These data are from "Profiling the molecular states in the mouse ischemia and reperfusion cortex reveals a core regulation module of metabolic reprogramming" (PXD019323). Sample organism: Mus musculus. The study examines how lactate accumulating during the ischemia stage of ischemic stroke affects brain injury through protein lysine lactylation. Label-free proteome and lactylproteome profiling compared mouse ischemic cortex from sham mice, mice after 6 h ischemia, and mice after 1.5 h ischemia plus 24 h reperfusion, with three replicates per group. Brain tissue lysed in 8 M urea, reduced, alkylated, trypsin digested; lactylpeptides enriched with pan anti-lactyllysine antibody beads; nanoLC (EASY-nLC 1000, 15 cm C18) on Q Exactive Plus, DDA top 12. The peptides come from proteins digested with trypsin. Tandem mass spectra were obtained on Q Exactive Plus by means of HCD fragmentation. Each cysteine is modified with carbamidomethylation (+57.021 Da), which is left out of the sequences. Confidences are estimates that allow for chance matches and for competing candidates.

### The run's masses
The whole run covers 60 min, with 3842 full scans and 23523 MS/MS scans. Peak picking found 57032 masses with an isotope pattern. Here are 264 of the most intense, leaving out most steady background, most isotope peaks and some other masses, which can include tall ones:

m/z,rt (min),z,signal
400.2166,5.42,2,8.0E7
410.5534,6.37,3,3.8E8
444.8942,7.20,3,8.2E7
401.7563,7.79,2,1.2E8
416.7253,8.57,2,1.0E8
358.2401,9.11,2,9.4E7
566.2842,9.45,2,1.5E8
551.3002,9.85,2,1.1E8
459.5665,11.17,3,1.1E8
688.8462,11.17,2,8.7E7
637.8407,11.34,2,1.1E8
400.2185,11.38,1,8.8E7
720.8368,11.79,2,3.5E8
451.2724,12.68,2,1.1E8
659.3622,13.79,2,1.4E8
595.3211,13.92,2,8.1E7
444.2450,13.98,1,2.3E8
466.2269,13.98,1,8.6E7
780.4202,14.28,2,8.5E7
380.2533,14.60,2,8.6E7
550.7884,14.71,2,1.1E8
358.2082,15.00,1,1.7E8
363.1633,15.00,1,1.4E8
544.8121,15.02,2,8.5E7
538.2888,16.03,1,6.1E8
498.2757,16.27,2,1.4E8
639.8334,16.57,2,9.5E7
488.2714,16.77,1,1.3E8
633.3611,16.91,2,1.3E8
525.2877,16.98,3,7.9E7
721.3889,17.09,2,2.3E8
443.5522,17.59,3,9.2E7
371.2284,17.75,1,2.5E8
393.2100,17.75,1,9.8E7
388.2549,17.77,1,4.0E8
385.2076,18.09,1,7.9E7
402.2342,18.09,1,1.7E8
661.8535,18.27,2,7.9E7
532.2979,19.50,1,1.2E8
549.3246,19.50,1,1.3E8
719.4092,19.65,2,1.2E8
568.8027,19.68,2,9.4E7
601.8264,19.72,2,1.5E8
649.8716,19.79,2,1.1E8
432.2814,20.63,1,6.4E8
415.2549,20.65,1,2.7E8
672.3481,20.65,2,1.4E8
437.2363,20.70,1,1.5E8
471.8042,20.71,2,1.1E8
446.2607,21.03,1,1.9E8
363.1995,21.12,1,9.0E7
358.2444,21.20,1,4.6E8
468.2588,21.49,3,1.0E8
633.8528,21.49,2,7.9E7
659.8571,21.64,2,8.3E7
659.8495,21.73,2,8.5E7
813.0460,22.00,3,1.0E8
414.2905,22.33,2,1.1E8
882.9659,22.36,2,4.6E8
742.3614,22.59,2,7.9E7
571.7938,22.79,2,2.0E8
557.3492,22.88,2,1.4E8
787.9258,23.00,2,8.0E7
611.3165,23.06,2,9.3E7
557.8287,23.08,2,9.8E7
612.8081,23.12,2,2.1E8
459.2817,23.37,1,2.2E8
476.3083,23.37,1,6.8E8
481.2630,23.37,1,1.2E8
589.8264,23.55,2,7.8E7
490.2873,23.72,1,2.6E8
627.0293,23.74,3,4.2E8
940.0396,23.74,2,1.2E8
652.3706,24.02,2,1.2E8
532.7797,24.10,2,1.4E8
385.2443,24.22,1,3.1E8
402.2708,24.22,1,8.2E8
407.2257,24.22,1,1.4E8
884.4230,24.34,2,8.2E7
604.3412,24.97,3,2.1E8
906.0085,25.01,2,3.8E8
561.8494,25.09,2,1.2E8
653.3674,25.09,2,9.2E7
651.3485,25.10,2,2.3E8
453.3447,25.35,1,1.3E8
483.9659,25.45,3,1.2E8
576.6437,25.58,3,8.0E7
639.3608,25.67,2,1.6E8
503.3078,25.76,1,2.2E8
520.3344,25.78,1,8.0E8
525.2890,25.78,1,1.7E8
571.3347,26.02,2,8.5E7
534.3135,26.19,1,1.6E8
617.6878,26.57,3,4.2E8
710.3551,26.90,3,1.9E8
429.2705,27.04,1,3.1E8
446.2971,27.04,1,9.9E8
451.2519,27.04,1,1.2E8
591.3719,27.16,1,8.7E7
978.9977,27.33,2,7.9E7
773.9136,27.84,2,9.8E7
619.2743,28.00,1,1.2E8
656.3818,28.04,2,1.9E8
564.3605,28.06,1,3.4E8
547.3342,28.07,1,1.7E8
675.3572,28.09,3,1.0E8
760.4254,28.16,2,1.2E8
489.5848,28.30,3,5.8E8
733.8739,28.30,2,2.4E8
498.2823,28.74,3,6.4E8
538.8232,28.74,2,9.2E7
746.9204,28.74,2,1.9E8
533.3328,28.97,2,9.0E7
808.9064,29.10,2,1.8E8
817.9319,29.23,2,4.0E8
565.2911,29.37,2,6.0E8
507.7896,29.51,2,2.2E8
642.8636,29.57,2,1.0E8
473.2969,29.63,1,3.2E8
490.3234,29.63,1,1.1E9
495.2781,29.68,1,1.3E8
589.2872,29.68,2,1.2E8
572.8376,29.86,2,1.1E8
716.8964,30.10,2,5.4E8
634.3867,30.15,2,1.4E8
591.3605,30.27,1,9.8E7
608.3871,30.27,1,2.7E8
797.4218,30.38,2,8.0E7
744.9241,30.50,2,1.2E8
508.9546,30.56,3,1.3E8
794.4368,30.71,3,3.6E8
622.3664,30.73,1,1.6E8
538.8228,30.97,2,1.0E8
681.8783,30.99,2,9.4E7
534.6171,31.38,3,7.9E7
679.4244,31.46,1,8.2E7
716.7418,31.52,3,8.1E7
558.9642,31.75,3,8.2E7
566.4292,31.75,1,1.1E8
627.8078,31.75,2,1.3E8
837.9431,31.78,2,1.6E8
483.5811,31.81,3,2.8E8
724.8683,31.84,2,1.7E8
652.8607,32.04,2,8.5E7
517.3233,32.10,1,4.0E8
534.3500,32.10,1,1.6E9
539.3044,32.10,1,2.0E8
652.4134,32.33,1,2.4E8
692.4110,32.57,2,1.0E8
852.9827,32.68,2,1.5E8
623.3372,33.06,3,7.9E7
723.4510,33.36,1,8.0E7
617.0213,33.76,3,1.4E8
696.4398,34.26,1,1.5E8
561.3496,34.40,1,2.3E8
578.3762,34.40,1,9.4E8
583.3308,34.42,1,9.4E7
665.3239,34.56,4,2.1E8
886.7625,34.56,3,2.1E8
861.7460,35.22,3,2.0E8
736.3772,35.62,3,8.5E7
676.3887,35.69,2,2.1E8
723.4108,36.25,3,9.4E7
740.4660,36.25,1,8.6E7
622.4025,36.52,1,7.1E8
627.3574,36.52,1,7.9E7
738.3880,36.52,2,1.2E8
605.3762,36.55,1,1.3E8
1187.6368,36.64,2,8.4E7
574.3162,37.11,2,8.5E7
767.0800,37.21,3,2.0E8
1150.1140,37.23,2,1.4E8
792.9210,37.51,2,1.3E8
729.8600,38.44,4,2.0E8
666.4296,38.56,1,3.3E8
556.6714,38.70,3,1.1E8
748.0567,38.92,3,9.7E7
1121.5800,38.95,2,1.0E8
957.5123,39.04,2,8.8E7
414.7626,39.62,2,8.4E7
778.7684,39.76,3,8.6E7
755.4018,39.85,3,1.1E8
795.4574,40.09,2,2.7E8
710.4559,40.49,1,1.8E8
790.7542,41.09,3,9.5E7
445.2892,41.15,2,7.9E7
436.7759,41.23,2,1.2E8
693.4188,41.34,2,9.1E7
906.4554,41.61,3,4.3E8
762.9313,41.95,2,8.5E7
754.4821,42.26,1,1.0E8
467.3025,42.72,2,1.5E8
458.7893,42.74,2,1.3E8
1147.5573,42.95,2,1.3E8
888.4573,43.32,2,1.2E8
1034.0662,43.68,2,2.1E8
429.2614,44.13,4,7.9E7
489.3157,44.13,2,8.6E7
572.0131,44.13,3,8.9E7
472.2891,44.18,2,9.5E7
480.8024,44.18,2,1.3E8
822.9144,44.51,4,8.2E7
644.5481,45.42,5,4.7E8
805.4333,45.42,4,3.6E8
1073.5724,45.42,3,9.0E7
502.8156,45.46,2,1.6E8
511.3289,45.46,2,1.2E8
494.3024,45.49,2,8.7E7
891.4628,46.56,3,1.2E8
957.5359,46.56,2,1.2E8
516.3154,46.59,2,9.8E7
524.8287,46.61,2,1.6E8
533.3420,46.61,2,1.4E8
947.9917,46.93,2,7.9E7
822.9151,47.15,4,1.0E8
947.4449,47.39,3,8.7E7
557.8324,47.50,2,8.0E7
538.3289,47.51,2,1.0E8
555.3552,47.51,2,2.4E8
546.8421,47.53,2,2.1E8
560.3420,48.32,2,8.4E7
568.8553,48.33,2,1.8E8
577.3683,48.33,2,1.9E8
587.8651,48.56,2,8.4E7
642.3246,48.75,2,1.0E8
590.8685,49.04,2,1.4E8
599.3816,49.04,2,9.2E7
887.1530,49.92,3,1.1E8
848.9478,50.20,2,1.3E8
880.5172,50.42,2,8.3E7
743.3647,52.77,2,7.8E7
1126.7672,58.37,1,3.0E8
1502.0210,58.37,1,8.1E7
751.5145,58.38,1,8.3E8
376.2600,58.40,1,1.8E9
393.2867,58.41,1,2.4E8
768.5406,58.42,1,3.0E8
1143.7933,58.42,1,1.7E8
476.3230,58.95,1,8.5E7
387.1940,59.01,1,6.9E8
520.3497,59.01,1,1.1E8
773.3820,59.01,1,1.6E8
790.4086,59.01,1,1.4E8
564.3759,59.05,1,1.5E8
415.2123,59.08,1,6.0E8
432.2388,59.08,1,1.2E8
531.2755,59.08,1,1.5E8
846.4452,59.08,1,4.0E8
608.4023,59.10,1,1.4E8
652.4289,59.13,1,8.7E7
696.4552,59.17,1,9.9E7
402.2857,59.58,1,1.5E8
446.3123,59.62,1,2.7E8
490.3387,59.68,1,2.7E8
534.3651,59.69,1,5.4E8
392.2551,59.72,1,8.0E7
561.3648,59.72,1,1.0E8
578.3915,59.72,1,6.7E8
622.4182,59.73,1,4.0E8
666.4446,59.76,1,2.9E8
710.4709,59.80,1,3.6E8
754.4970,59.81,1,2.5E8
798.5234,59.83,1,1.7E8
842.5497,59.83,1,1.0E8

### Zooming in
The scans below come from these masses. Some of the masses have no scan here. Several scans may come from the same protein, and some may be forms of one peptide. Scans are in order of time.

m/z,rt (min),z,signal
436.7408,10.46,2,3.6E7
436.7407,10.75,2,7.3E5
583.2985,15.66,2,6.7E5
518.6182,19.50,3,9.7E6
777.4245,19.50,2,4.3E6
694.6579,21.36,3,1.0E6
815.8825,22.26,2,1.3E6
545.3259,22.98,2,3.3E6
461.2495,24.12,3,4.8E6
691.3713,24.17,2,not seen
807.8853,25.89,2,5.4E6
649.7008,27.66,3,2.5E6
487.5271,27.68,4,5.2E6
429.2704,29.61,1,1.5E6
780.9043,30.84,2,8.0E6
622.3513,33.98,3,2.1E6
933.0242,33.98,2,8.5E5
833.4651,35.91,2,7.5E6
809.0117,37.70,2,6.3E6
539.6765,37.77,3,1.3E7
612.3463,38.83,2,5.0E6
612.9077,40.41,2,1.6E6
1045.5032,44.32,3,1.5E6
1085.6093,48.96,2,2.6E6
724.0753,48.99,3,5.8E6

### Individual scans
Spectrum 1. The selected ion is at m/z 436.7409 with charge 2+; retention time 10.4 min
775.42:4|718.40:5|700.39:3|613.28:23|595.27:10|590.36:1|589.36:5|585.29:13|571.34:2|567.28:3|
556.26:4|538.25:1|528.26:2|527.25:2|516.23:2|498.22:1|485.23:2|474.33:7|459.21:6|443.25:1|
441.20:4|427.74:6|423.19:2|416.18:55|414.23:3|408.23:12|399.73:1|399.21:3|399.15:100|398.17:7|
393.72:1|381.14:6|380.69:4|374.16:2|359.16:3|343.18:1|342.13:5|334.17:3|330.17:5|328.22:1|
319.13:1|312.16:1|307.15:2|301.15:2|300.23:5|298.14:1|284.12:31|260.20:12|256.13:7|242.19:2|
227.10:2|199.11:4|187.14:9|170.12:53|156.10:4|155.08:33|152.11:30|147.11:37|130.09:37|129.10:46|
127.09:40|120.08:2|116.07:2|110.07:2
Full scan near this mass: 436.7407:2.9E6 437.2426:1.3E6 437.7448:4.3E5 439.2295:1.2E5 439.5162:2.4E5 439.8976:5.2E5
Identified fragments: 127.09: a2+, 129.10: y1-H2O+, 130.09: y1-NH3+, 147.11: y1+, 155.08: b2+, 199.11: int. PE-CO, 227.10: int. PE, 242.19: y2-H2O+, 256.13: a3+, 260.20: y2+, 284.12: b3+, 298.14: b5-H2O++, 300.23: int. K[hydroxyisobutyryl]I-CO, 307.15: b5++, 328.22: int. K[hydroxyisobutyryl]I, 330.17: int. DK[hydroxyisobutyryl], 342.13: int. PED, 381.14: b4-H2O+, 399.15: b4+, 408.23: y6++, 427.74: p-H2O++, 441.20: int. EDK[hydroxyisobutyryl]-H2O, 443.25: int. DK[hydroxyisobutyryl]I, 459.21: int. EDK[hydroxyisobutyryl], 474.33: y3+, 556.26: int. PEDK[hydroxyisobutyryl], 571.34: y4-H2O+, 585.29: a5+, 589.36: y4+, 595.27: b5-H2O+, 613.28: b5+, 700.39: y5-H2O+, 718.40: y5+
Proposed peptides:
  GPEDK[hydroxyisobutyryl]IK | 65%
  GPEDIK[hydroxyisobutyryl]K | 10%

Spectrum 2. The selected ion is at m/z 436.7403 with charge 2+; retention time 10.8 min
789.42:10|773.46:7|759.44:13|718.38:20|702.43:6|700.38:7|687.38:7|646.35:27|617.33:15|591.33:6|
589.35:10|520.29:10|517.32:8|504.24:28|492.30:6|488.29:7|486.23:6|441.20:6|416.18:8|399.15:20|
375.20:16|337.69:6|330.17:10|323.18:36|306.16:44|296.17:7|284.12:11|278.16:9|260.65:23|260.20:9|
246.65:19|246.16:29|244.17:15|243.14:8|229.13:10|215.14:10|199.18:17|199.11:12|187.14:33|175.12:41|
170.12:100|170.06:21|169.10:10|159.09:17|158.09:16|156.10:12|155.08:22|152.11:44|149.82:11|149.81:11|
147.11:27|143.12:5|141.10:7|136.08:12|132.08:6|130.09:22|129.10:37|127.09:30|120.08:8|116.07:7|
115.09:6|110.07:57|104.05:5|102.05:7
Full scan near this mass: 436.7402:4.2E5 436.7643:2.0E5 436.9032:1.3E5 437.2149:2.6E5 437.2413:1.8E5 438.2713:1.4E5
Identified fragments: 102.05: E immonium, 127.09: a2+, 129.10: y1-H2O+, 130.09: y1-NH3+, 147.11: y1+, 155.08: b2+, 284.12: b3+, 399.15: b4+, 589.35: y4+, 700.38: y5-H2O+
Proposed peptides:
  GPEDIK[hydroxyisobutyryl]K | 50%
Protein: Scaffold attachment factor B2 (Safb2, Q80YR5), if the peptide is right

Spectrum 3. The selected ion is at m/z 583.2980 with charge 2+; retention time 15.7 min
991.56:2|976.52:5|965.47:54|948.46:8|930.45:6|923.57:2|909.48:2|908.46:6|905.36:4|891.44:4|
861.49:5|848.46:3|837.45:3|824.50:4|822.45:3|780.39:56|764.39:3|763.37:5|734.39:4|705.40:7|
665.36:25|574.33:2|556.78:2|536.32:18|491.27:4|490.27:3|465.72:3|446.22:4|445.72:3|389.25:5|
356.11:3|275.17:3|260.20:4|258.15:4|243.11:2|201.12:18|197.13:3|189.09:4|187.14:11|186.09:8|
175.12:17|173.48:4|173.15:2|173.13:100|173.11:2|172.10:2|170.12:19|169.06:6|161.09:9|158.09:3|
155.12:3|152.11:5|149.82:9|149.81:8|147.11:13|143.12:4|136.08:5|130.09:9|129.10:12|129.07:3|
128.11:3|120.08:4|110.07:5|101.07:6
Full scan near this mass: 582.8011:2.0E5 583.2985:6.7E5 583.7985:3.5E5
Identified fragments: 101.07: Q immonium, 120.08: F immonium, 158.09: y1-NH3+, 173.13: a2+, 175.12: y1+, 186.09: int. GQ, 201.12: b2+, 258.15: b3+, 389.25: y2+, 445.72: y6-H2O++, 446.22: y6-NH3++, 536.32: y3+, 665.36: y4+, 763.37: y5-NH3+, 780.39: y5+, 908.46: y6+, 948.46: y7-NH3+, 965.47: y7+
Proposed peptides:
  SIGQDEFK[hydroxyisobutyryl]R | 90%
Protein: Calcium uptake protein 3, mitochondrial (Micu3, Q9CTY5)

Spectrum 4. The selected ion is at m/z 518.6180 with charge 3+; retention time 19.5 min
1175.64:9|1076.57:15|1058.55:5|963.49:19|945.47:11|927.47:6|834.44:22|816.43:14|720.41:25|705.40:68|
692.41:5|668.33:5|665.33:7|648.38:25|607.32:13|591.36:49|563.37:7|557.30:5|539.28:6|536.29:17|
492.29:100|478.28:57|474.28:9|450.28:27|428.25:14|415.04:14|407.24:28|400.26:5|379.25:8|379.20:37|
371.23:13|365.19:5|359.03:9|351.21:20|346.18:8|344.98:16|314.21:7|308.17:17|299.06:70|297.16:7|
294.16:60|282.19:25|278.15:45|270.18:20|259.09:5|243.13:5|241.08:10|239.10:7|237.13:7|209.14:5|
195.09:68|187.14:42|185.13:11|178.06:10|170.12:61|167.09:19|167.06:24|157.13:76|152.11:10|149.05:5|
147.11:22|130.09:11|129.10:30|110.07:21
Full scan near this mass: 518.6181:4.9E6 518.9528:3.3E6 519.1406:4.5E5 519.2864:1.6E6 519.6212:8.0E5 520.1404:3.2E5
Identified fragments: 110.07: H immonium, 129.10: y1-H2O+, 130.09: y1-NH3+, 147.11: y1+, 157.13: a2+, 167.09: int. GH-CO, 185.13: b2+, 195.09: int. GH, 209.14: int. HV-CO, 237.13: int. HV, 241.08: int. EE-H2O, 243.13: int. IE, 259.09: int. EE, 278.15: y2+, 294.16: int. GHV, 308.17: int. IGH, 314.21: int. VK[hydroxyisobutyryl], 346.18: int. K[hydroxyisobutyryl]M, 371.23: int. GVK[hydroxyisobutyryl], 407.24: int. IGHV, 428.25: int. GGVK[hydroxyisobutyryl], 450.28: a5+, 474.28: y3-H2O+, 478.28: b5+, 492.29: y3+, 563.37: a6+, 591.36: b6+, 648.38: y5+, 692.41: a7+, 705.40: y6+, 720.41: b7+, 816.43: y7-H2O+, 834.44: y7+, 945.47: b10-H2O+, 963.49: b10+, 1076.57: y9+, 1175.64: y10+
Proposed peptides:
  AIGHVIEEGGVK[hydroxyisobutyryl]MK | 90%
Protein: Neuronal-specific septin-3 (Septin3, Q9Z1S5)

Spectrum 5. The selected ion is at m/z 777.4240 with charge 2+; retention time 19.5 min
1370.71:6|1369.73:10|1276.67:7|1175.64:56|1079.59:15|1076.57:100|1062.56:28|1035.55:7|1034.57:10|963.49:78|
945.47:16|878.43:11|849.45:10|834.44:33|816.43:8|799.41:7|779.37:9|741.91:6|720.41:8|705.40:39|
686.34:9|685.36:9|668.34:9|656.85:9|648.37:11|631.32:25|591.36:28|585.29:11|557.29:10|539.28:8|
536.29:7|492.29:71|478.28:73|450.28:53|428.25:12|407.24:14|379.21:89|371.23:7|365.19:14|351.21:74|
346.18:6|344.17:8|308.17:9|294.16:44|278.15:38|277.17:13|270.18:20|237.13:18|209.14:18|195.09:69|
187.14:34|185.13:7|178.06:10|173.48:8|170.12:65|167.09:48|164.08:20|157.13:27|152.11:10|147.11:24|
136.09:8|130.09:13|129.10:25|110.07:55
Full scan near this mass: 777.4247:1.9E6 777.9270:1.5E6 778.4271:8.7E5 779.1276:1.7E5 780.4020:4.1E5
Same neutral mass as scan 4, at another charge and at about the same time. The peaks in common include that scan's y1+, y2+, y3+, y5+, y6+, y7+, y9+ and y10+.
Identified fragments: 110.07: H immonium, 129.10: y1-H2O+, 130.09: y1-NH3+, 147.11: y1+, 157.13: a2+, 167.09: int. GH-CO, 185.13: b2+, 195.09: int. GH, 209.14: int. HV-CO, 237.13: int. HV, 278.15: y2+, 294.16: int. GHV, 308.17: int. IGH, 346.18: int. K[hydroxyisobutyryl]M, 351.21: a4+, 371.23: int. GVK[hydroxyisobutyryl], 379.21: b4+, 407.24: int. IGHV, 428.25: int. GGVK[hydroxyisobutyryl], 450.28: a5+, 478.28: b5+, 492.29: y3+, 591.36: b6+, 648.37: y5+, 656.85: y11++, 685.36: y12++, 705.40: y6+, 720.41: b7+, 741.91: y13++, 816.43: y7-H2O+, 834.44: y7+, 849.45: b8+, 945.47: b10-H2O+, 963.49: b10+, 1034.57: a11+, 1062.56: b11+, 1076.57: y9+, 1175.64: y10+, 1276.67: b12+, 1369.73: y12+
Proposed peptides:
  AIGHVIEEGGVK[hydroxyisobutyryl]MK | 90%
Protein: Neuronal-specific septin-3 (Septin3, Q9Z1S5)

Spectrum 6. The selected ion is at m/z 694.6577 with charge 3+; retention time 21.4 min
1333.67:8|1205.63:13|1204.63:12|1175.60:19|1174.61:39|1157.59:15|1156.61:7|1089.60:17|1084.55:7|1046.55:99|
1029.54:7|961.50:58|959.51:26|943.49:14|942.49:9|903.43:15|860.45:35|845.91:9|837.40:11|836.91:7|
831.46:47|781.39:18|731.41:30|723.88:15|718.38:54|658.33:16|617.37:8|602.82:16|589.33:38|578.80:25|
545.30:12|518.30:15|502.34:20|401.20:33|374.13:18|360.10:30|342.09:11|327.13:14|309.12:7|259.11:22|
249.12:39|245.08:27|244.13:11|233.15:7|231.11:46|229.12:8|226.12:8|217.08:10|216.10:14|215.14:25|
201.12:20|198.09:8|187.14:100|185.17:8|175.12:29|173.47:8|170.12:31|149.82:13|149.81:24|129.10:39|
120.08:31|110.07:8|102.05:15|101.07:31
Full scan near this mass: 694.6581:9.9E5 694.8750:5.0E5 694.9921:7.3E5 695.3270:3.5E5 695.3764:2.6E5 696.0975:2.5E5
Identified fragments: 102.05: a1+, 120.08: F immonium, 175.12: y1+, 249.12: a2+, 259.11: b2-H2O+, 342.09: int. DED-H2O, 360.10: int. DED, 374.13: b3-H2O+, 502.34: y3+, 545.30: y8++, 602.82: y9++, 617.37: y4+, 658.33: y10-H2O++, 723.88: y11++, 731.41: y5+, 781.39: y12++, 836.91: y13-H2O++, 837.40: y13-NH3++, 845.91: y13++, 860.45: y6+, 903.43: y14++, 943.49: y7-H2O+, 961.50: y7+, 1089.60: y8+, 1204.63: y9+, 1205.63: y9+ isotope, 1333.67: y10+
Proposed peptides:
  EFDEDLEDKTENDK[hydroxyisobutyryl]IR | 85%
Protein: Neuronal-specific septin-3 (Septin3, Q9Z1S5)

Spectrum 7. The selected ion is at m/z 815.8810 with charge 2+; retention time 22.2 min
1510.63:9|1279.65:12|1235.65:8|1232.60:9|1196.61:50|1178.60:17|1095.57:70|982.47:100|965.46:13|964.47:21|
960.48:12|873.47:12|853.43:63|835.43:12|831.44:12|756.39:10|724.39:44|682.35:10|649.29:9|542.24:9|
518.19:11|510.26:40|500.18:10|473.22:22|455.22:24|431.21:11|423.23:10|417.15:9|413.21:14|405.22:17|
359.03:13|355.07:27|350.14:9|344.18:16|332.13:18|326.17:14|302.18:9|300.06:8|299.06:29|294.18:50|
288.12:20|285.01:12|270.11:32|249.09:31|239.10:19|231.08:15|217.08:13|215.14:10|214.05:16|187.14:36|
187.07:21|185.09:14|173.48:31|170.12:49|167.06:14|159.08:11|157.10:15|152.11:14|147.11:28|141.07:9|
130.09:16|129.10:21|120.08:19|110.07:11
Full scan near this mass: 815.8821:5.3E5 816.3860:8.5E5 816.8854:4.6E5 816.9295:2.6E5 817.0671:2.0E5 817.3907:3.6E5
Identified fragments: 120.08: F immonium, 129.10: y1-H2O+, 130.09: y1-NH3+, 147.11: y1+, 159.08: a2+, 187.07: b2+, 187.14: int. TL-CO, 215.14: int. TL, 217.08: int. DT, 231.08: int. TM[Oxidation]-H2O, 249.09: int. TM[Oxidation], 270.11: b3-H2O+, 288.12: b3+, 294.18: y2+, 332.13: int. TM[Oxidation]T-H2O, 350.14: int. TM[Oxidation]T, 405.22: y3-H2O+, 413.21: int. EK[hydroxyisobutyryl]S-H2O, 417.15: b4-H2O+, 423.23: y3+, 431.21: int. EK[hydroxyisobutyryl]S, 510.26: y4+, 518.19: b5-H2O+, 649.29: b6+, 724.39: y5+, 835.43: y6-H2O+, 853.43: y6+, 964.47: y7-H2O+, 965.46: y7-NH3+, 982.47: y7+, 1095.57: y8+, 1178.60: y9-H2O+, 1196.61: y9+, 1279.65: y10-CH4SO+
Proposed peptides:
  ADTM[Oxidation]TLEEK[hydroxyisobutyryl]SEFK | 90%
Protein: Neuronal-specific septin-3 (Septin3, Q9Z1S5)

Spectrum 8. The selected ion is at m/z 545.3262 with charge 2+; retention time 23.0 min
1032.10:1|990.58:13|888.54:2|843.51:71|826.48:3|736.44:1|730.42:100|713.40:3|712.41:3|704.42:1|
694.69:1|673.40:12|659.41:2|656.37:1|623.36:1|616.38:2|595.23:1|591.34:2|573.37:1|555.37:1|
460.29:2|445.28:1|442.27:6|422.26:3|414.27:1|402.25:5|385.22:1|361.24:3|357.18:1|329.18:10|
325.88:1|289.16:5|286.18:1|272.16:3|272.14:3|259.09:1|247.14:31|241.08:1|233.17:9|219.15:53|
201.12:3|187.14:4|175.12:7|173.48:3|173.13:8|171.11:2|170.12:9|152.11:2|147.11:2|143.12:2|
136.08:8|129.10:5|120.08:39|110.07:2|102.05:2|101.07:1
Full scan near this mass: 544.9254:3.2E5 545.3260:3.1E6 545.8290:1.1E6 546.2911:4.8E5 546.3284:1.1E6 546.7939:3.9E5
Identified fragments: 120.08: F immonium, 143.12: int. IG-CO, 171.11: int. IG, 175.12: y1+, 219.15: a2+, 247.14: b2+, 272.14: y2-NH3+, 272.16: int. GK[hydroxyisobutyryl], 289.16: y2+, 329.18: int. GGK[hydroxyisobutyryl], 385.22: y3-NH3+, 402.25: y3+, 422.26: y7++, 442.27: int. K[hydroxyisobutyryl]IN, 616.38: y4+, 656.37: y5-NH3+, 673.40: y5+, 713.40: y6-NH3+, 730.42: y6+, 826.48: y7-NH3+, 843.51: y7+, 990.58: y8+
Proposed peptides:
  VFIGGK[hydroxyisobutyryl]INR | 90%
Protein: Solute carrier family 12 member 2 (Slc12a2, P55012)

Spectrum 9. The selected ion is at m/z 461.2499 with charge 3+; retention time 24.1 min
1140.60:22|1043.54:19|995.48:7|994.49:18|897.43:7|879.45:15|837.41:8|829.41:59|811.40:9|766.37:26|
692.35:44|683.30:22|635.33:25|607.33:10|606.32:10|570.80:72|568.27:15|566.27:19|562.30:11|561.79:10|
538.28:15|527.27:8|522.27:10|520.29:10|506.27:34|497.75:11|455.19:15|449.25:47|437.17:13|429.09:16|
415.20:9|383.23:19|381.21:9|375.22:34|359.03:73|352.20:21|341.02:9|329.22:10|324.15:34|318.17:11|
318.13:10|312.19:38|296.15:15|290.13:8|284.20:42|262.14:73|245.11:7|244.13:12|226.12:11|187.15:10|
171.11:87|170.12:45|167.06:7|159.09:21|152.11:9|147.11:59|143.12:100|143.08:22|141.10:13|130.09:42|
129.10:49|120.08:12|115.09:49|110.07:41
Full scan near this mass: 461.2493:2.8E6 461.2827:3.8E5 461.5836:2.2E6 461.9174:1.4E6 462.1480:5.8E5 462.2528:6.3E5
Identified fragments: 110.07: H immonium, 115.09: int. AA-CO, 129.10: y1-H2O+, 130.09: y1-NH3+, 143.08: int. AA, 143.12: a2+, 147.11: y1+, 159.09: W immonium, 171.11: b2+, 244.13: y2-H2O+, 245.11: y2-NH3+, 262.14: y2+, 284.20: int. PK[hydroxyisobutyryl]-CO, 290.13: int. WM-CO, 296.15: int. HW-CO, 312.19: int. PK[hydroxyisobutyryl], 318.13: int. WM, 324.15: int. HW, 352.20: int. K[hydroxyisobutyryl]H, 375.22: y3+, 383.23: int. APK[hydroxyisobutyryl], 415.20: y6++, 449.25: int. PK[hydroxyisobutyryl]H, 455.19: int. HWM, 506.27: y4+, 520.29: int. APK[hydroxyisobutyryl]H, 522.27: y7++, 538.28: int. K[hydroxyisobutyryl]HW, 561.79: y8-H2O++, 568.27: int. HWML, 570.80: y8++, 606.32: y9++, 635.33: int. PK[hydroxyisobutyryl]HW, 692.35: y5+, 766.37: int. PK[hydroxyisobutyryl]HWM, 811.40: y6-H2O+, 829.41: y6+, 879.45: int. PK[hydroxyisobutyryl]HWML, 1043.54: y7+, 1140.60: y8+
Proposed peptides:
  VAAPK[hydroxyisobutyryl]HWMLDK | 90%
Protein: Small ribosomal subunit protein eS4 (Rps4x, P62702)

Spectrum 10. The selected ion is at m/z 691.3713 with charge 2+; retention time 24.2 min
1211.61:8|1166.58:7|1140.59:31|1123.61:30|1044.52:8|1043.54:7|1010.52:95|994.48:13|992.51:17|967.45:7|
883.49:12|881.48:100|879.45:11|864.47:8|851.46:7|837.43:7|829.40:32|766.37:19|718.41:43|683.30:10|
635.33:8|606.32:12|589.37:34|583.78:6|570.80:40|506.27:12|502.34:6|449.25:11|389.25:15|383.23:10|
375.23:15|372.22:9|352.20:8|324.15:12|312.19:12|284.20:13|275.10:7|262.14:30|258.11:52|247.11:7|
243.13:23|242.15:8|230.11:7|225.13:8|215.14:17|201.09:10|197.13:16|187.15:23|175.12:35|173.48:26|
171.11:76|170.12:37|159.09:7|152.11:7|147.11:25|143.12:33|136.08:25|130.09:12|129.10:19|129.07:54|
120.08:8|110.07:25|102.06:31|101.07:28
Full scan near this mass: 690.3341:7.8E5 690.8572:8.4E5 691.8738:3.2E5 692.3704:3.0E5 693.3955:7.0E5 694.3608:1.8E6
The same neutral mass as scan 9, in a different charge state and at about the same time. Recurring here: that scan's y2+, y3+, y4+, y6+, y7+, y8+, y8++ and y9++.
Identified fragments: 110.07: H immonium, 129.10: y1-H2O+, 130.09: y1-NH3+, 143.12: a2+, 147.11: y1+, 159.09: W immonium, 171.11: b2+, 242.15: b3+, 262.14: y2+, 375.23: y3+, 383.23: int. APK[hydroxyisobutyryl], 449.25: int. PK[hydroxyisobutyryl]H, 506.27: y4+, 570.80: y8++, 606.32: y9++, 635.33: int. PK[hydroxyisobutyryl]HW, 766.37: int. PK[hydroxyisobutyryl]HWM, 829.40: y6+, 879.45: int. PK[hydroxyisobutyryl]HWML, 1043.54: y7+, 1140.59: y8+
Proposed peptides:
  VAAPK[hydroxyisobutyryl]HWMLDK | 90%
Protein: Small ribosomal subunit protein eS4 (Rps4x, P62702)

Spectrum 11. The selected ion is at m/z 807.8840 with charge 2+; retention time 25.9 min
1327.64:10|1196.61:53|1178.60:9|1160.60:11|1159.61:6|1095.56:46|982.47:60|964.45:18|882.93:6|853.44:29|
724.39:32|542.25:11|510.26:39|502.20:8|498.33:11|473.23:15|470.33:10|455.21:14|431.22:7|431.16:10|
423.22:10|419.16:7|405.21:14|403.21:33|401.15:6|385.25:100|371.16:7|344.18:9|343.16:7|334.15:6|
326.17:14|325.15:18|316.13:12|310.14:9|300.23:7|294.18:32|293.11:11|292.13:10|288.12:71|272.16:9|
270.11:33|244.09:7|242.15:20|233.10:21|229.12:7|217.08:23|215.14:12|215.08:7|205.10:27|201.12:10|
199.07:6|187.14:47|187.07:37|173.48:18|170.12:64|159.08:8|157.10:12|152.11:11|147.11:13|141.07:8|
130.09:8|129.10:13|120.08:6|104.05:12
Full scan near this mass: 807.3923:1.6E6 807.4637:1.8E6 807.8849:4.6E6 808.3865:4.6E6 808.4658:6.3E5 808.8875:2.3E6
Relative to scan 7, this peptide measures about 15.99 Da lighter. The peaks in common include that scan's y2+, y3+, y4+, y5+, y6+, y7+, y8+ and y9+.
Identified fragments: 104.05: M immonium, 120.08: F immonium, 129.10: y1-H2O+, 130.09: y1-NH3+, 147.11: y1+, 159.08: a2+, 187.07: b2+, 187.14: int. TL-CO, 199.07: int. DT-H2O, 205.10: int. TM-CO, 215.08: int. TM-H2O, 215.14: int. TL, 217.08: int. DT, 233.10: int. TM, 270.11: b3-H2O+, 288.12: b3+, 294.18: y2+, 316.13: int. TMT-H2O, 326.17: int. EK[hydroxyisobutyryl]-H2O, 334.15: int. TMT, 344.18: int. EK[hydroxyisobutyryl], 401.15: b4-H2O+, 405.21: y3-H2O+, 419.16: b4+, 423.22: y3+, 431.22: int. EK[hydroxyisobutyryl]S, 455.21: int. EEK[hydroxyisobutyryl]-H2O, 473.23: int. EEK[hydroxyisobutyryl], 502.20: b5-H2O+, 510.26: y4+, 724.39: y5+, 853.44: y6+, 964.45: y7-H2O+, 982.47: y7+, 1095.56: y8+, 1178.60: y9-H2O+, 1196.61: y9+, 1327.64: y10+
Proposed peptides:
  ADTMTLEEK[hydroxyisobutyryl]SEFK | 90%
Protein: Neuronal-specific septin-3 (Septin3, Q9Z1S5)

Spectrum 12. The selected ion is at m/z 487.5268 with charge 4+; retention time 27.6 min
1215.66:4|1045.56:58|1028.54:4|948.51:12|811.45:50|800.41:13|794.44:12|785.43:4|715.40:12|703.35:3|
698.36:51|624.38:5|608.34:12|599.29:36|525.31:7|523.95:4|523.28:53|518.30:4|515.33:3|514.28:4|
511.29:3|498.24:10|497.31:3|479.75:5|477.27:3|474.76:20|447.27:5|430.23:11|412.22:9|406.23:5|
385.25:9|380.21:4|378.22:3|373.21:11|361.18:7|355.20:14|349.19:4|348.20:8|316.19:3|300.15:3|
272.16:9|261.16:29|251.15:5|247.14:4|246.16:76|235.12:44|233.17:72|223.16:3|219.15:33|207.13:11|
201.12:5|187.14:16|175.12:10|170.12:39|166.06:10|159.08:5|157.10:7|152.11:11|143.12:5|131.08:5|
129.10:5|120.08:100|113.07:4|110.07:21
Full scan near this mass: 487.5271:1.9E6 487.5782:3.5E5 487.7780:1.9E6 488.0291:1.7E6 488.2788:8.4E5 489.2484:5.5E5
Identified fragments: 110.07: H immonium, 120.08: F immonium, 129.10: int. VG-CO, 131.08: int. GT-CO, 157.10: int. VG, 159.08: int. GT, 175.12: y1+, 201.12: int. VT, 207.13: int. PH-CO, 219.15: int. FV-CO, 223.16: int. HL-CO, 233.17: a2+, 235.12: int. PH, 246.16: y2+, 247.14: int. FV, 251.15: int. HL, 261.16: b2+, 272.16: int. K[hydroxyisobutyryl]G, 300.15: y5++, 316.19: int. TK[hydroxyisobutyryl], 348.20: int. IPH, 349.19: y9+++, 355.20: int. GTK[hydroxyisobutyryl]-H2O, 361.18: y3+, 373.21: int. GTK[hydroxyisobutyryl], 385.25: int. K[hydroxyisobutyryl]GI, 406.23: y7++, 430.23: int. GTK[hydroxyisobutyryl]G, 447.27: int. PHLV, 474.76: y8++, 477.27: y12+++, 498.24: y4+, 514.28: y9-H2O++, 518.30: b5+, 523.28: y9++, 599.29: y5+, 608.34: y11++, 698.36: y6+, 715.40: y12++, 794.44: y14++, 811.45: y7+, 948.51: y8+, 1045.56: y9+, 1215.66: y11+
Proposed peptides:
  IFVGTK[hydroxyisobutyryl]GIPHLVTHDAR | 90%
Protein: Small ribosomal subunit protein eS4 (Rps4x, P62702)

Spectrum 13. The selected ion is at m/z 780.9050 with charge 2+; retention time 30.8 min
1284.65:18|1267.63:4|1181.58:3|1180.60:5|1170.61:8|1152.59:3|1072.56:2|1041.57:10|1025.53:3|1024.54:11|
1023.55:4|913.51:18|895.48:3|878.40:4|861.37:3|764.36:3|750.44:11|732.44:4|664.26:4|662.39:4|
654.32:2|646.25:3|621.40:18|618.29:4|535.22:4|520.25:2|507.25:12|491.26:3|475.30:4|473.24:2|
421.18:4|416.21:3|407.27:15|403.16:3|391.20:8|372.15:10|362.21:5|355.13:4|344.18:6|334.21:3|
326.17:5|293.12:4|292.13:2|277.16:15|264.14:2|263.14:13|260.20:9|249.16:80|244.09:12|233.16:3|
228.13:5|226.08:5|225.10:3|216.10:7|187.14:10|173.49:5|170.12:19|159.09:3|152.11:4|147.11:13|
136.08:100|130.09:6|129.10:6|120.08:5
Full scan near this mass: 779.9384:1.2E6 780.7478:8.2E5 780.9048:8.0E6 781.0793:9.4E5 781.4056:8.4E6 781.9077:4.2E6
Identified fragments: 120.08: F immonium, 129.10: y1-H2O+, 130.09: y1-NH3+, 136.08: Y immonium, 147.11: y1+, 216.10: int. NE-CO, 226.08: int. NE-H2O, 228.13: int. IN, 244.09: int. NE, 249.16: a2+, 260.20: y2+, 277.16: b2+, 292.13: int. QY, 293.12: int. YE, 326.17: int. EK[hydroxyisobutyryl]-H2O, 334.21: int. K[hydroxyisobutyryl]F-CO, 344.18: int. EK[hydroxyisobutyryl], 362.21: int. K[hydroxyisobutyryl]F, 372.15: int. NEQ, 391.20: b3+, 403.16: int. EQY-H2O, 407.27: y3+, 421.18: int. EQY, 475.30: int. K[hydroxyisobutyryl]FL, 507.25: int. YEK[hydroxyisobutyryl], 520.25: b4+, 621.40: y4+, 654.32: int. YEK[hydroxyisobutyryl]F, 732.44: y5-H2O+, 750.44: y5+, 913.51: y6+, 1023.55: y7-H2O+, 1024.54: y7-NH3+, 1041.57: y7+, 1152.59: y8-H2O+, 1170.61: y8+, 1267.63: y9-NH3+, 1284.65: y9+
Proposed peptides:
  YINEQYEK[hydroxyisobutyryl]FLK | 90%
Protein: Neuronal-specific septin-3 (Septin3, Q9Z1S5)

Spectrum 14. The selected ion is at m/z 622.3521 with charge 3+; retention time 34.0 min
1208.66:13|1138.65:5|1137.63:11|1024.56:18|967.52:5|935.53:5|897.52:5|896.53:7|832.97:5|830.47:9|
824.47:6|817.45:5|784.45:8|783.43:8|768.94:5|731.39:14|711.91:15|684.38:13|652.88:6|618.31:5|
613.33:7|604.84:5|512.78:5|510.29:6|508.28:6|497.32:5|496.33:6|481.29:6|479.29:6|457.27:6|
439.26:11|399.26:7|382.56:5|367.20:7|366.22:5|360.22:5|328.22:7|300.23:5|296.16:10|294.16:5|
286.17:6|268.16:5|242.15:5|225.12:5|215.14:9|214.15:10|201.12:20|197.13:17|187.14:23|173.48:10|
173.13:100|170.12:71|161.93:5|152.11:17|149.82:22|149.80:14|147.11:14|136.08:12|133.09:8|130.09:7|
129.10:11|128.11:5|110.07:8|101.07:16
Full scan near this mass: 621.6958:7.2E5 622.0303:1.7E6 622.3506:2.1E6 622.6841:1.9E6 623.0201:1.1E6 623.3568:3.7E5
Identified fragments: 110.07: H immonium, 129.10: y1-H2O+, 130.09: y1-NH3+, 147.11: y1+, 152.11: y3++, 173.13: a2+, 201.12: b2+, 242.15: int. AIG, 286.17: y3-NH3+, 294.16: int. GHV, 360.22: y4+, 399.26: int. IK[hydroxyisobutyryl]A, 439.26: int. EIK[hydroxyisobutyryl]-H2O, 457.27: int. EIK[hydroxyisobutyryl], 512.78: y10++, 604.84: y12++, 618.31: y6+, 711.91: y13++, 731.39: y7+, 824.47: b7-NH3+, 830.47: y8+, 832.97: y15++, 967.52: y9+, 1024.56: y10+, 1137.63: y11+, 1208.66: y12+
Proposed peptides:
  TVEIK[hydroxyisobutyryl]AIGHVIEEGGVK | 90%
Protein: Neuronal-specific septin-3 (Septin3, Q9Z1S5)

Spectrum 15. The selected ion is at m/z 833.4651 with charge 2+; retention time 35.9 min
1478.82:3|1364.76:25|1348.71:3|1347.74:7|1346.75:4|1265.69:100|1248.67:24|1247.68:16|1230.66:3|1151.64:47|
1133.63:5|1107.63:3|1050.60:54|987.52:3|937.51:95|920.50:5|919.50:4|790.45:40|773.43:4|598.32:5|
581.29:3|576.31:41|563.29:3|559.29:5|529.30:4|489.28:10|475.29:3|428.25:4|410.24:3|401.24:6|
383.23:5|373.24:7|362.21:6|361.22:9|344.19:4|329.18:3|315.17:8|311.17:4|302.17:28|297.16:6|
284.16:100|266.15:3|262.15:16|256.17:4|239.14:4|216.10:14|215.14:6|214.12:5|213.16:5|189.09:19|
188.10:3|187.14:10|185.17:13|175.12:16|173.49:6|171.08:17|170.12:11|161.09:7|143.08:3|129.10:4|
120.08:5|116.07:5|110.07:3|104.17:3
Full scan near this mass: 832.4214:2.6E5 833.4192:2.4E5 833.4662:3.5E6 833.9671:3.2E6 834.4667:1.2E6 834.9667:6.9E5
Identified fragments: 120.08: F immonium, 161.09: a2+, 171.08: b2-H2O+, 175.12: y1+, 185.17: int. LV-CO, 187.14: int. TL-CO, 188.10: int. NT-CO, 189.09: b2+, 213.16: int. LV, 214.12: int. VN, 215.14: int. TL, 216.10: int. NT, 262.15: y2+, 284.16: b3-H2O+, 297.16: int. VNT-H2O, 302.17: b3+, 311.17: int. NTL-H2O, 315.17: int. VNT, 329.18: int. NTL, 344.19: y3-NH3+, 361.22: y3+, 362.21: int. FK[hydroxyisobutyryl], 373.24: a4+, 383.23: b4-H2O+, 401.24: b4+, 428.25: int. TLVN, 475.29: int. LFK[hydroxyisobutyryl], 489.28: y4+, 529.30: int. K[hydroxyisobutyryl]SQV, 559.29: y5-NH3+, 576.31: y5+, 598.32: b6-H2O+, 790.45: y6+, 919.50: y7-H2O+, 937.51: y7+, 1050.60: y8+, 1133.63: y9-H2O+, 1151.64: y9+, 1247.68: y10-H2O+, 1248.67: y10-NH3+, 1265.69: y10+, 1346.75: y11-H2O+, 1347.74: y11-NH3+, 1364.76: y11+
Proposed peptides:
  STLVNTLFK[hydroxyisobutyryl]SQVSR | 90%
Protein: Neuronal-specific septin-3 (Septin3, Q9Z1S5)

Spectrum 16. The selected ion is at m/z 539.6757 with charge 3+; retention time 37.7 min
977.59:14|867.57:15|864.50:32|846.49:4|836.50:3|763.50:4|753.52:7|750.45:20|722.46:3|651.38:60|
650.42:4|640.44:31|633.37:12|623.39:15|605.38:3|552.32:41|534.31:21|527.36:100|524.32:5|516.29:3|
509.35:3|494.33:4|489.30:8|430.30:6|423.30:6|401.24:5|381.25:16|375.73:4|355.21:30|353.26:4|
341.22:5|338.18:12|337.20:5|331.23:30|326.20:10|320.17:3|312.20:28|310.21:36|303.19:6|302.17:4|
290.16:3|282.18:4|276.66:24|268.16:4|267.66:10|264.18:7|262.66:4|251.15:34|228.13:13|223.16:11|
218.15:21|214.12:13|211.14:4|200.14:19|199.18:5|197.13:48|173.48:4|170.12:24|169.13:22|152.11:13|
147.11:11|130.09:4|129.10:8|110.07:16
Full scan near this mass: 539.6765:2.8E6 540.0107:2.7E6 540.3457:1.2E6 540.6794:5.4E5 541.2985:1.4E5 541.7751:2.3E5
Identified fragments: 110.07: H immonium, 129.10: y1-H2O+, 130.09: y1-NH3+, 147.11: y1+, 169.13: int. PV-CO, 197.13: int. PV, 200.14: y2-H2O+, 211.14: int. IP, 214.12: int. VN, 218.15: y2+, 223.16: a2+, 228.13: int. NI, 251.15: b2+, 264.18: y5++, 267.66: b4-H2O++, 276.66: b4++, 302.17: int. SK[hydroxyisobutyryl], 310.21: int. IPV, 320.17: b3-H2O+, 326.20: b5++, 331.23: y3+, 338.18: b3+, 341.22: int. NII, 375.73: b6++, 381.25: int. PVIA, 401.24: int. SK[hydroxyisobutyryl]V, 423.30: int. IIPV, 430.30: y4+, 489.30: b8++, 524.32: a4+, 527.36: y5+, 534.31: b4-H2O+, 552.32: b4+, 623.39: a5+, 633.37: b5-H2O+, 640.44: y6+, 651.38: b5+, 722.46: a6+, 750.45: b6+, 753.52: y7+, 836.50: a7+, 846.49: b7-H2O+, 864.50: b7+, 867.57: y8+, 977.59: b8+
Proposed peptides:
  HLSK[hydroxyisobutyryl]VVNIIPVIAK | 90%
Protein: Neuronal-specific septin-3 (Septin3, Q9Z1S5)

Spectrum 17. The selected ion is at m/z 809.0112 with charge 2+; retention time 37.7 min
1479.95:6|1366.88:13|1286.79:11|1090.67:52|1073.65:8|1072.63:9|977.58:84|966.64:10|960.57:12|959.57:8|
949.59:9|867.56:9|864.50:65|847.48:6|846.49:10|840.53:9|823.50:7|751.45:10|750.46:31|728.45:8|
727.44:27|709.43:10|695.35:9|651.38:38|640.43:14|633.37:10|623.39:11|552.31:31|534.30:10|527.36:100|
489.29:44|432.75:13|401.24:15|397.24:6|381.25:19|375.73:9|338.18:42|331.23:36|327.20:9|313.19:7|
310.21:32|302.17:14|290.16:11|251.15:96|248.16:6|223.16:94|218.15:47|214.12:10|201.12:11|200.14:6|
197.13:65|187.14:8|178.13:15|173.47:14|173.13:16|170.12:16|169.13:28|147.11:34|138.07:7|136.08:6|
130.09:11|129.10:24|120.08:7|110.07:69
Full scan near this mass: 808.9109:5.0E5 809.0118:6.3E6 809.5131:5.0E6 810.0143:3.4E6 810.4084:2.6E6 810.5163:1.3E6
Same neutral mass as scan 16, in a different charge state and at about the same time. Shared peaks include scan 16's b7+, b8+, b8++, y1+, y2+, y3+, y5+ and y8+.
Identified fragments: 110.07: H immonium, 129.10: y1-H2O+, 130.09: y1-NH3+, 147.11: y1+, 169.13: int. PV-CO, 197.13: int. PV, 200.14: y2-H2O+, 201.12: y2-NH3+, 214.12: int. VN, 218.15: y2+, 223.16: a2+, 251.15: b2+, 302.17: int. SK[hydroxyisobutyryl], 310.21: int. IPV, 313.19: int. VVN, 327.20: int. VNI, 331.23: y3+, 338.18: b3+, 381.25: int. PVIA, 401.24: int. SK[hydroxyisobutyryl]V, 432.75: b7++, 489.29: b8++, 527.36: y5+, 534.30: b4-H2O+, 552.31: b4+, 623.39: a5+, 633.37: b5-H2O+, 651.38: b5+, 727.44: b13-NH3++, 750.46: b6+, 846.49: b7-H2O+, 847.48: b7-NH3+, 864.50: b7+, 867.56: y8+, 949.59: a8+, 959.57: b8-H2O+, 960.57: b8-NH3+, 966.64: y9+, 977.58: b8+, 1090.67: b9+, 1286.79: b11+, 1366.88: y12+, 1479.95: y13+
Proposed peptides:
  HLSK[hydroxyisobutyryl]VVNIIPVIAK | 90%
Protein: Neuronal-specific septin-3 (Septin3, Q9Z1S5)

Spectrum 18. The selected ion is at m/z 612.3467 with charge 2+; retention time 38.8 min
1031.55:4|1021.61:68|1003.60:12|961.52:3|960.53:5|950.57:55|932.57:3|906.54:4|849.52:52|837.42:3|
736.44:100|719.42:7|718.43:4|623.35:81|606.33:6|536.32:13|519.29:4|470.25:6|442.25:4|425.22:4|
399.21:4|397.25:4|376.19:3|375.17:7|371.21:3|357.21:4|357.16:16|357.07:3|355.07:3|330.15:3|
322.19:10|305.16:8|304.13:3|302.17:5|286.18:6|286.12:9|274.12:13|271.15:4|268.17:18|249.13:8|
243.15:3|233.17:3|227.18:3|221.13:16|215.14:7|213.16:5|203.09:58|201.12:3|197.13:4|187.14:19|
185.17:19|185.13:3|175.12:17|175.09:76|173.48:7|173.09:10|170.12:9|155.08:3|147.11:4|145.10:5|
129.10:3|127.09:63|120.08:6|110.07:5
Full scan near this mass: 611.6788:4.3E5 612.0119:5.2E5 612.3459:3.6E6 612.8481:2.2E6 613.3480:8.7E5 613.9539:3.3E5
Identified fragments: 120.08: F immonium, 145.10: int. AT-CO, 155.08: int. AT-H2O, 173.09: int. AT, 175.09: a2+, 175.12: y1+, 187.14: int. TL-CO, 197.13: int. TL-H2O, 201.12: int. LS, 203.09: b2+, 215.14: int. TL, 227.18: int. LL, 268.17: int. ATL-H2O, 274.12: b3+, 286.12: int. MAT-H2O, 286.18: int. ATL, 302.17: int. SK[hydroxyisobutyryl], 304.13: int. MAT, 305.16: y2-NH3+, 322.19: y2+, 357.16: b4-H2O+, 375.17: b4+, 470.25: b5-H2O+, 519.29: y3-NH3+, 536.32: y3+, 606.33: y4-NH3+, 623.35: y4+, 718.43: y5-H2O+, 719.42: y5-NH3+, 736.44: y5+, 849.52: y6+, 932.57: y7-H2O+, 950.57: y7+, 1003.60: y8-H2O+, 1021.61: y8+
Proposed peptides:
  AMATLLSK[hydroxyisobutyryl]FR | 90%
Protein: Solute carrier family 12 member 2 (Slc12a2, P55012)

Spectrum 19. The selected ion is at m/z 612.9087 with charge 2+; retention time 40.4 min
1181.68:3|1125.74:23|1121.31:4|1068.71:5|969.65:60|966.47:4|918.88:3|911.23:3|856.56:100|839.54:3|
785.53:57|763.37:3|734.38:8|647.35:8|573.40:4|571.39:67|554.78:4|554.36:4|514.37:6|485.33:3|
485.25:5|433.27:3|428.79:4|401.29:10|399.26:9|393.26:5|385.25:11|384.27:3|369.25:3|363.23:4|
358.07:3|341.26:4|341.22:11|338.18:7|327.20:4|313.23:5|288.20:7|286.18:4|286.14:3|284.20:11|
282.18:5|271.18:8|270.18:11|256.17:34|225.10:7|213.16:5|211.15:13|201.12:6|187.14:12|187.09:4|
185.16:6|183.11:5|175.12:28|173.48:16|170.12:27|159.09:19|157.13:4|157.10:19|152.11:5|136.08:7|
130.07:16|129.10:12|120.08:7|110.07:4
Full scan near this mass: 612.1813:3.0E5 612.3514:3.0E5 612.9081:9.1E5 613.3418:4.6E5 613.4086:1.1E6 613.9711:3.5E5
Identified fragments: 129.10: a2+, 157.10: b2+, 175.12: y1+, 185.16: int. VL-CO, 213.16: int. VL, 256.17: b3+, 270.18: int. GVL, 271.18: y2-NH3+, 284.20: int. VLA, 286.18: int. AK[hydroxyisobutyryl], 288.20: y2+, 341.22: int. GVLA, 341.26: a4+, 369.25: b4+, 384.27: y3-NH3+, 385.25: int. K[hydroxyisobutyryl]GL, 393.26: y6++, 399.26: int. LAK[hydroxyisobutyryl], 401.29: y3+, 428.79: y7++, 485.33: y8++, 514.37: y4+, 554.36: y5-NH3+, 571.39: y5+, 785.53: y6+, 839.54: y7-NH3+, 856.56: y7+, 969.65: y8+, 1068.71: y9+, 1125.74: y10+
Proposed peptides:
  VGVLAK[hydroxyisobutyryl]GLLLR | 90%
Protein: Zinc finger RNA-binding protein (Zfr, O88532)

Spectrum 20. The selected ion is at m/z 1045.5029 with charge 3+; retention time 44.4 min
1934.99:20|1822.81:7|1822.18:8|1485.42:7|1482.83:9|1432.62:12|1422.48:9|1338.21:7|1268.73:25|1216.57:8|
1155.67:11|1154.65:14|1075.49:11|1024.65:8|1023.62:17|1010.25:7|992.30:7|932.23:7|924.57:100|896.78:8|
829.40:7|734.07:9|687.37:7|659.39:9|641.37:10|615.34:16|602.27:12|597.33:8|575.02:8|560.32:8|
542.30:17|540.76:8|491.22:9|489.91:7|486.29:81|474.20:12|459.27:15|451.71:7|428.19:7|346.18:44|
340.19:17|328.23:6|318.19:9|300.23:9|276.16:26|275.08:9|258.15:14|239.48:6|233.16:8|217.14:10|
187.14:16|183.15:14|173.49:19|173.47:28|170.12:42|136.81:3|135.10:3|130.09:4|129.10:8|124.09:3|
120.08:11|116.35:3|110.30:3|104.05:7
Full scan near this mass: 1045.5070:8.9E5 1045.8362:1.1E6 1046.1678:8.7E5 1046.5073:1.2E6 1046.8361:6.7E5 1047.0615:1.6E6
Identified fragments: 104.05: M immonium, 120.08: F immonium, 129.10: y1-H2O+, 130.09: y1-NH3+, 258.15: y2-H2O+, 276.16: y2+, 318.19: a2+, 340.19: int. EPI, 346.18: b2+, 459.27: b3+, 474.20: int. PGFGD, 486.29: y4+, 542.30: b4-H2O+, 560.32: b4+, 597.33: y5-H2O+, 615.34: y5+, 641.37: b5-H2O+, 659.39: b5+, 1075.49: y8+, 1432.62: y11+
Proposed peptides:
  MK[hydroxyisobutyryl]LTVIDTPGFGDQINNENCWEPIEK | 40%
Protein: Neuronal-specific septin-3 (Septin3, Q9Z1S5), if the peptide is right

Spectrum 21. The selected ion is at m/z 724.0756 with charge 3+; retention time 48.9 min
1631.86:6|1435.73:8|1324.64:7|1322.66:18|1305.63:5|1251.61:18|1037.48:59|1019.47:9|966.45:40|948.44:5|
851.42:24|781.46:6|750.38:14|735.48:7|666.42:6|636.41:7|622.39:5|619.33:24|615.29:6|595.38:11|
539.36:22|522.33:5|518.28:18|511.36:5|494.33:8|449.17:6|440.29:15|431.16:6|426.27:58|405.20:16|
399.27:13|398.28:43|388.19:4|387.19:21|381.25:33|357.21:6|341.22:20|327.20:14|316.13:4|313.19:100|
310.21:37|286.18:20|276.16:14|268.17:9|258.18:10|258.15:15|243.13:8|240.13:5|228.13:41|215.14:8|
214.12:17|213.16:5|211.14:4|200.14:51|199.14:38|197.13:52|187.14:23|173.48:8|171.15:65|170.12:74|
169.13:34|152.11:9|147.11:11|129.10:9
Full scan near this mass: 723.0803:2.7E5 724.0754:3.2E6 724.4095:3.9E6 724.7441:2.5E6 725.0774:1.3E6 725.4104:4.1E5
Identified fragments: 129.10: y1-H2O+, 147.11: y1+, 169.13: int. PV-CO, 171.15: a2+, 187.14: int. TL-CO, 197.13: int. PV, 199.14: b2+, 200.14: int. NI-CO, 211.14: int. IP, 213.16: int. VI, 214.12: int. VN, 215.14: int. TL, 228.13: int. NI, 243.13: int. LE, 258.15: y2-H2O+, 258.18: int. AK[hydroxyisobutyryl]-CO, 276.16: y2+, 286.18: int. AK[hydroxyisobutyryl], 310.21: int. IPV, 313.19: b3+, 327.20: int. VNI, 341.22: int. NII, 357.21: int. AK[hydroxyisobutyryl]A, 381.25: int. PVIA, 387.19: y3-H2O+, 398.28: a4+, 405.20: y3+, 426.27: b4+, 440.29: int. VNII, 449.17: int. DTMT, 511.36: a5+, 518.28: y4+, 522.33: b5-NH3+, 539.36: b5+, 619.33: y5+, 636.41: b6+, 666.42: int. PVIAK[hydroxyisobutyryl]A, 735.48: b7+, 750.38: y6+, 851.42: y7+, 948.44: y8-H2O+, 966.45: y8+, 1019.47: y9-H2O+, 1037.48: y9+, 1251.61: y10+, 1305.63: y11-NH3+, 1322.66: y11+, 1435.73: y12+, 1631.86: y14+
Proposed peptides:
  VVNIIPVIAK[hydroxyisobutyryl]ADTMTLEEK | 90%
Protein: Neuronal-specific septin-3 (Septin3, Q9Z1S5)

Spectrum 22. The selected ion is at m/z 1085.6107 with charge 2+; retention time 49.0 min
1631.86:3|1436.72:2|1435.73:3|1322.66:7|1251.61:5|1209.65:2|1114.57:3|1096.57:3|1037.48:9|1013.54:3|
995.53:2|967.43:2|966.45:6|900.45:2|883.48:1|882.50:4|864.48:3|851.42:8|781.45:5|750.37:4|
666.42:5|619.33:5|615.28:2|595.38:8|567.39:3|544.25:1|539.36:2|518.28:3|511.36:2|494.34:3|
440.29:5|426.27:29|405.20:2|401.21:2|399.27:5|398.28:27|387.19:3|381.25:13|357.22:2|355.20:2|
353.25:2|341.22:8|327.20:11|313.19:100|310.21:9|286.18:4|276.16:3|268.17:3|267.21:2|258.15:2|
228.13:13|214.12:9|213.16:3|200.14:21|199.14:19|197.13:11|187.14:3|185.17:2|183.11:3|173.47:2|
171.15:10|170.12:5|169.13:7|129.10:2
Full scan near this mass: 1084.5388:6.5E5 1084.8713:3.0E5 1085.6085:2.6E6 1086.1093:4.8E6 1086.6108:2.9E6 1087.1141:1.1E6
Same neutral mass as scan 21, in a different charge state and at about the same time. Shared peaks include scan 21's y6+, y7+, y8+, y9+, y10+, y11+, y12+ and y14+.
Identified fragments: 129.10: y1-H2O+, 169.13: int. PV-CO, 171.15: a2+, 185.17: int. VI-CO, 197.13: int. PV, 199.14: b2+, 200.14: int. NI-CO, 213.16: int. VI, 214.12: int. VN, 228.13: int. NI, 258.15: y2-H2O+, 276.16: y2+, 286.18: int. AK[hydroxyisobutyryl], 310.21: int. IPV, 313.19: b3+, 327.20: int. VNI, 341.22: int. NII, 357.22: int. AK[hydroxyisobutyryl]A, 381.25: int. PVIA, 387.19: y3-H2O+, 398.28: a4+, 401.21: int. K[hydroxyisobutyryl]AD, 405.20: y3+, 426.27: b4+, 440.29: int. VNII, 511.36: a5+, 518.28: y4+, 539.36: b5+, 595.38: int. PVIAK[hydroxyisobutyryl], 619.33: y5+, 666.42: int. PVIAK[hydroxyisobutyryl]A, 750.37: y6+, 851.42: y7+, 966.45: y8+, 1037.48: y9+, 1251.61: y10+, 1322.66: y11+, 1435.73: y12+, 1631.86: y14+
Proposed peptides:
  VVNIIPVIAK[hydroxyisobutyryl]ADTMTLEEK | 90%
Protein: Neuronal-specific septin-3 (Septin3, Q9Z1S5)

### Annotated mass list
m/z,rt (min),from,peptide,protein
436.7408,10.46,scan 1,GPEDK[hydroxyisobutyryl]IK (uncertain),-
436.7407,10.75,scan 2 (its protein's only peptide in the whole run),GPEDIK[hydroxyisobutyryl]K (uncertain),"Safb2, if the peptide is right (rests on one peptide)"
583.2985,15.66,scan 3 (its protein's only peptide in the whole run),SIGQDEFK[hydroxyisobutyryl]R,Micu3 (rests on one peptide)
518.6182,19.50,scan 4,AIGHVIEEGGVK[hydroxyisobutyryl]MK,Septin3
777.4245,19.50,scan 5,AIGHVIEEGGVK[hydroxyisobutyryl]MK,Septin3
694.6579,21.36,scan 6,EFDEDLEDKTENDK[hydroxyisobutyryl]IR,Septin3
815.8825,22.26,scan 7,ADTM[Oxidation]TLEEK[hydroxyisobutyryl]SEFK,Septin3
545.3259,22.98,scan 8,VFIGGK[hydroxyisobutyryl]INR,Slc12a2
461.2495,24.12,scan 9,VAAPK[hydroxyisobutyryl]HWMLDK,Rps4x
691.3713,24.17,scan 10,VAAPK[hydroxyisobutyryl]HWMLDK,Rps4x
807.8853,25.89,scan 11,ADTMTLEEK[hydroxyisobutyryl]SEFK,Septin3
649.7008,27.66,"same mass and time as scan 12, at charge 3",IFVGTK[hydroxyisobutyryl]GIPHLVTHDAR,Rps4x
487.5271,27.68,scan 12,IFVGTK[hydroxyisobutyryl]GIPHLVTHDAR,Rps4x
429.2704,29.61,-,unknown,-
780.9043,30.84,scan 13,YINEQYEK[hydroxyisobutyryl]FLK,Septin3
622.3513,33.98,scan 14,TVEIK[hydroxyisobutyryl]AIGHVIEEGGVK,Septin3
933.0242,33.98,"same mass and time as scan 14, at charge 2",TVEIK[hydroxyisobutyryl]AIGHVIEEGGVK,Septin3
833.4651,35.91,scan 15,STLVNTLFK[hydroxyisobutyryl]SQVSR,Septin3
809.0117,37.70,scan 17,HLSK[hydroxyisobutyryl]VVNIIPVIAK,Septin3
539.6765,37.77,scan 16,HLSK[hydroxyisobutyryl]VVNIIPVIAK,Septin3
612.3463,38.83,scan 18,AMATLLSK[hydroxyisobutyryl]FR,Slc12a2
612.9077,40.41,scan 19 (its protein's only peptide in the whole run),VGVLAK[hydroxyisobutyryl]GLLLR,Zfr (rests on one peptide)
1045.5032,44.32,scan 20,MK[hydroxyisobutyryl]LTVIDTPGFGDQINNENCWEPIEK (only a guess),"Septin3, if the peptide is right"
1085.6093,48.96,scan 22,VVNIIPVIAK[hydroxyisobutyryl]ADTMTLEEK,Septin3
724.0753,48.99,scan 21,VVNIIPVIAK[hydroxyisobutyryl]ADTMTLEEK,Septin3

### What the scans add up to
- Scans 4, 5, 6, 7, 11, 13, 14, 15, 16, 17, 21 and 22: 8 peptides of Neuronal-specific septin-3 (Septin3, Q9Z1S5). These scans cover residues 75-88, 102-120, 145-155, 195-221 and 240-255 of its 350 residues. Scan 20 may belong here too.
- Scans 8 and 18: 2 peptides of Solute carrier family 12 member 2 (Slc12a2, P55012). These scans cover residues 1049-1057 and 1064-1073 of its 1205 residues.
- Scans 9, 10 and 12: 2 peptides of Small ribosomal subunit protein eS4 (Rps4x, P62702). These scans cover residues 12-22 and 129-145 of its 263 residues.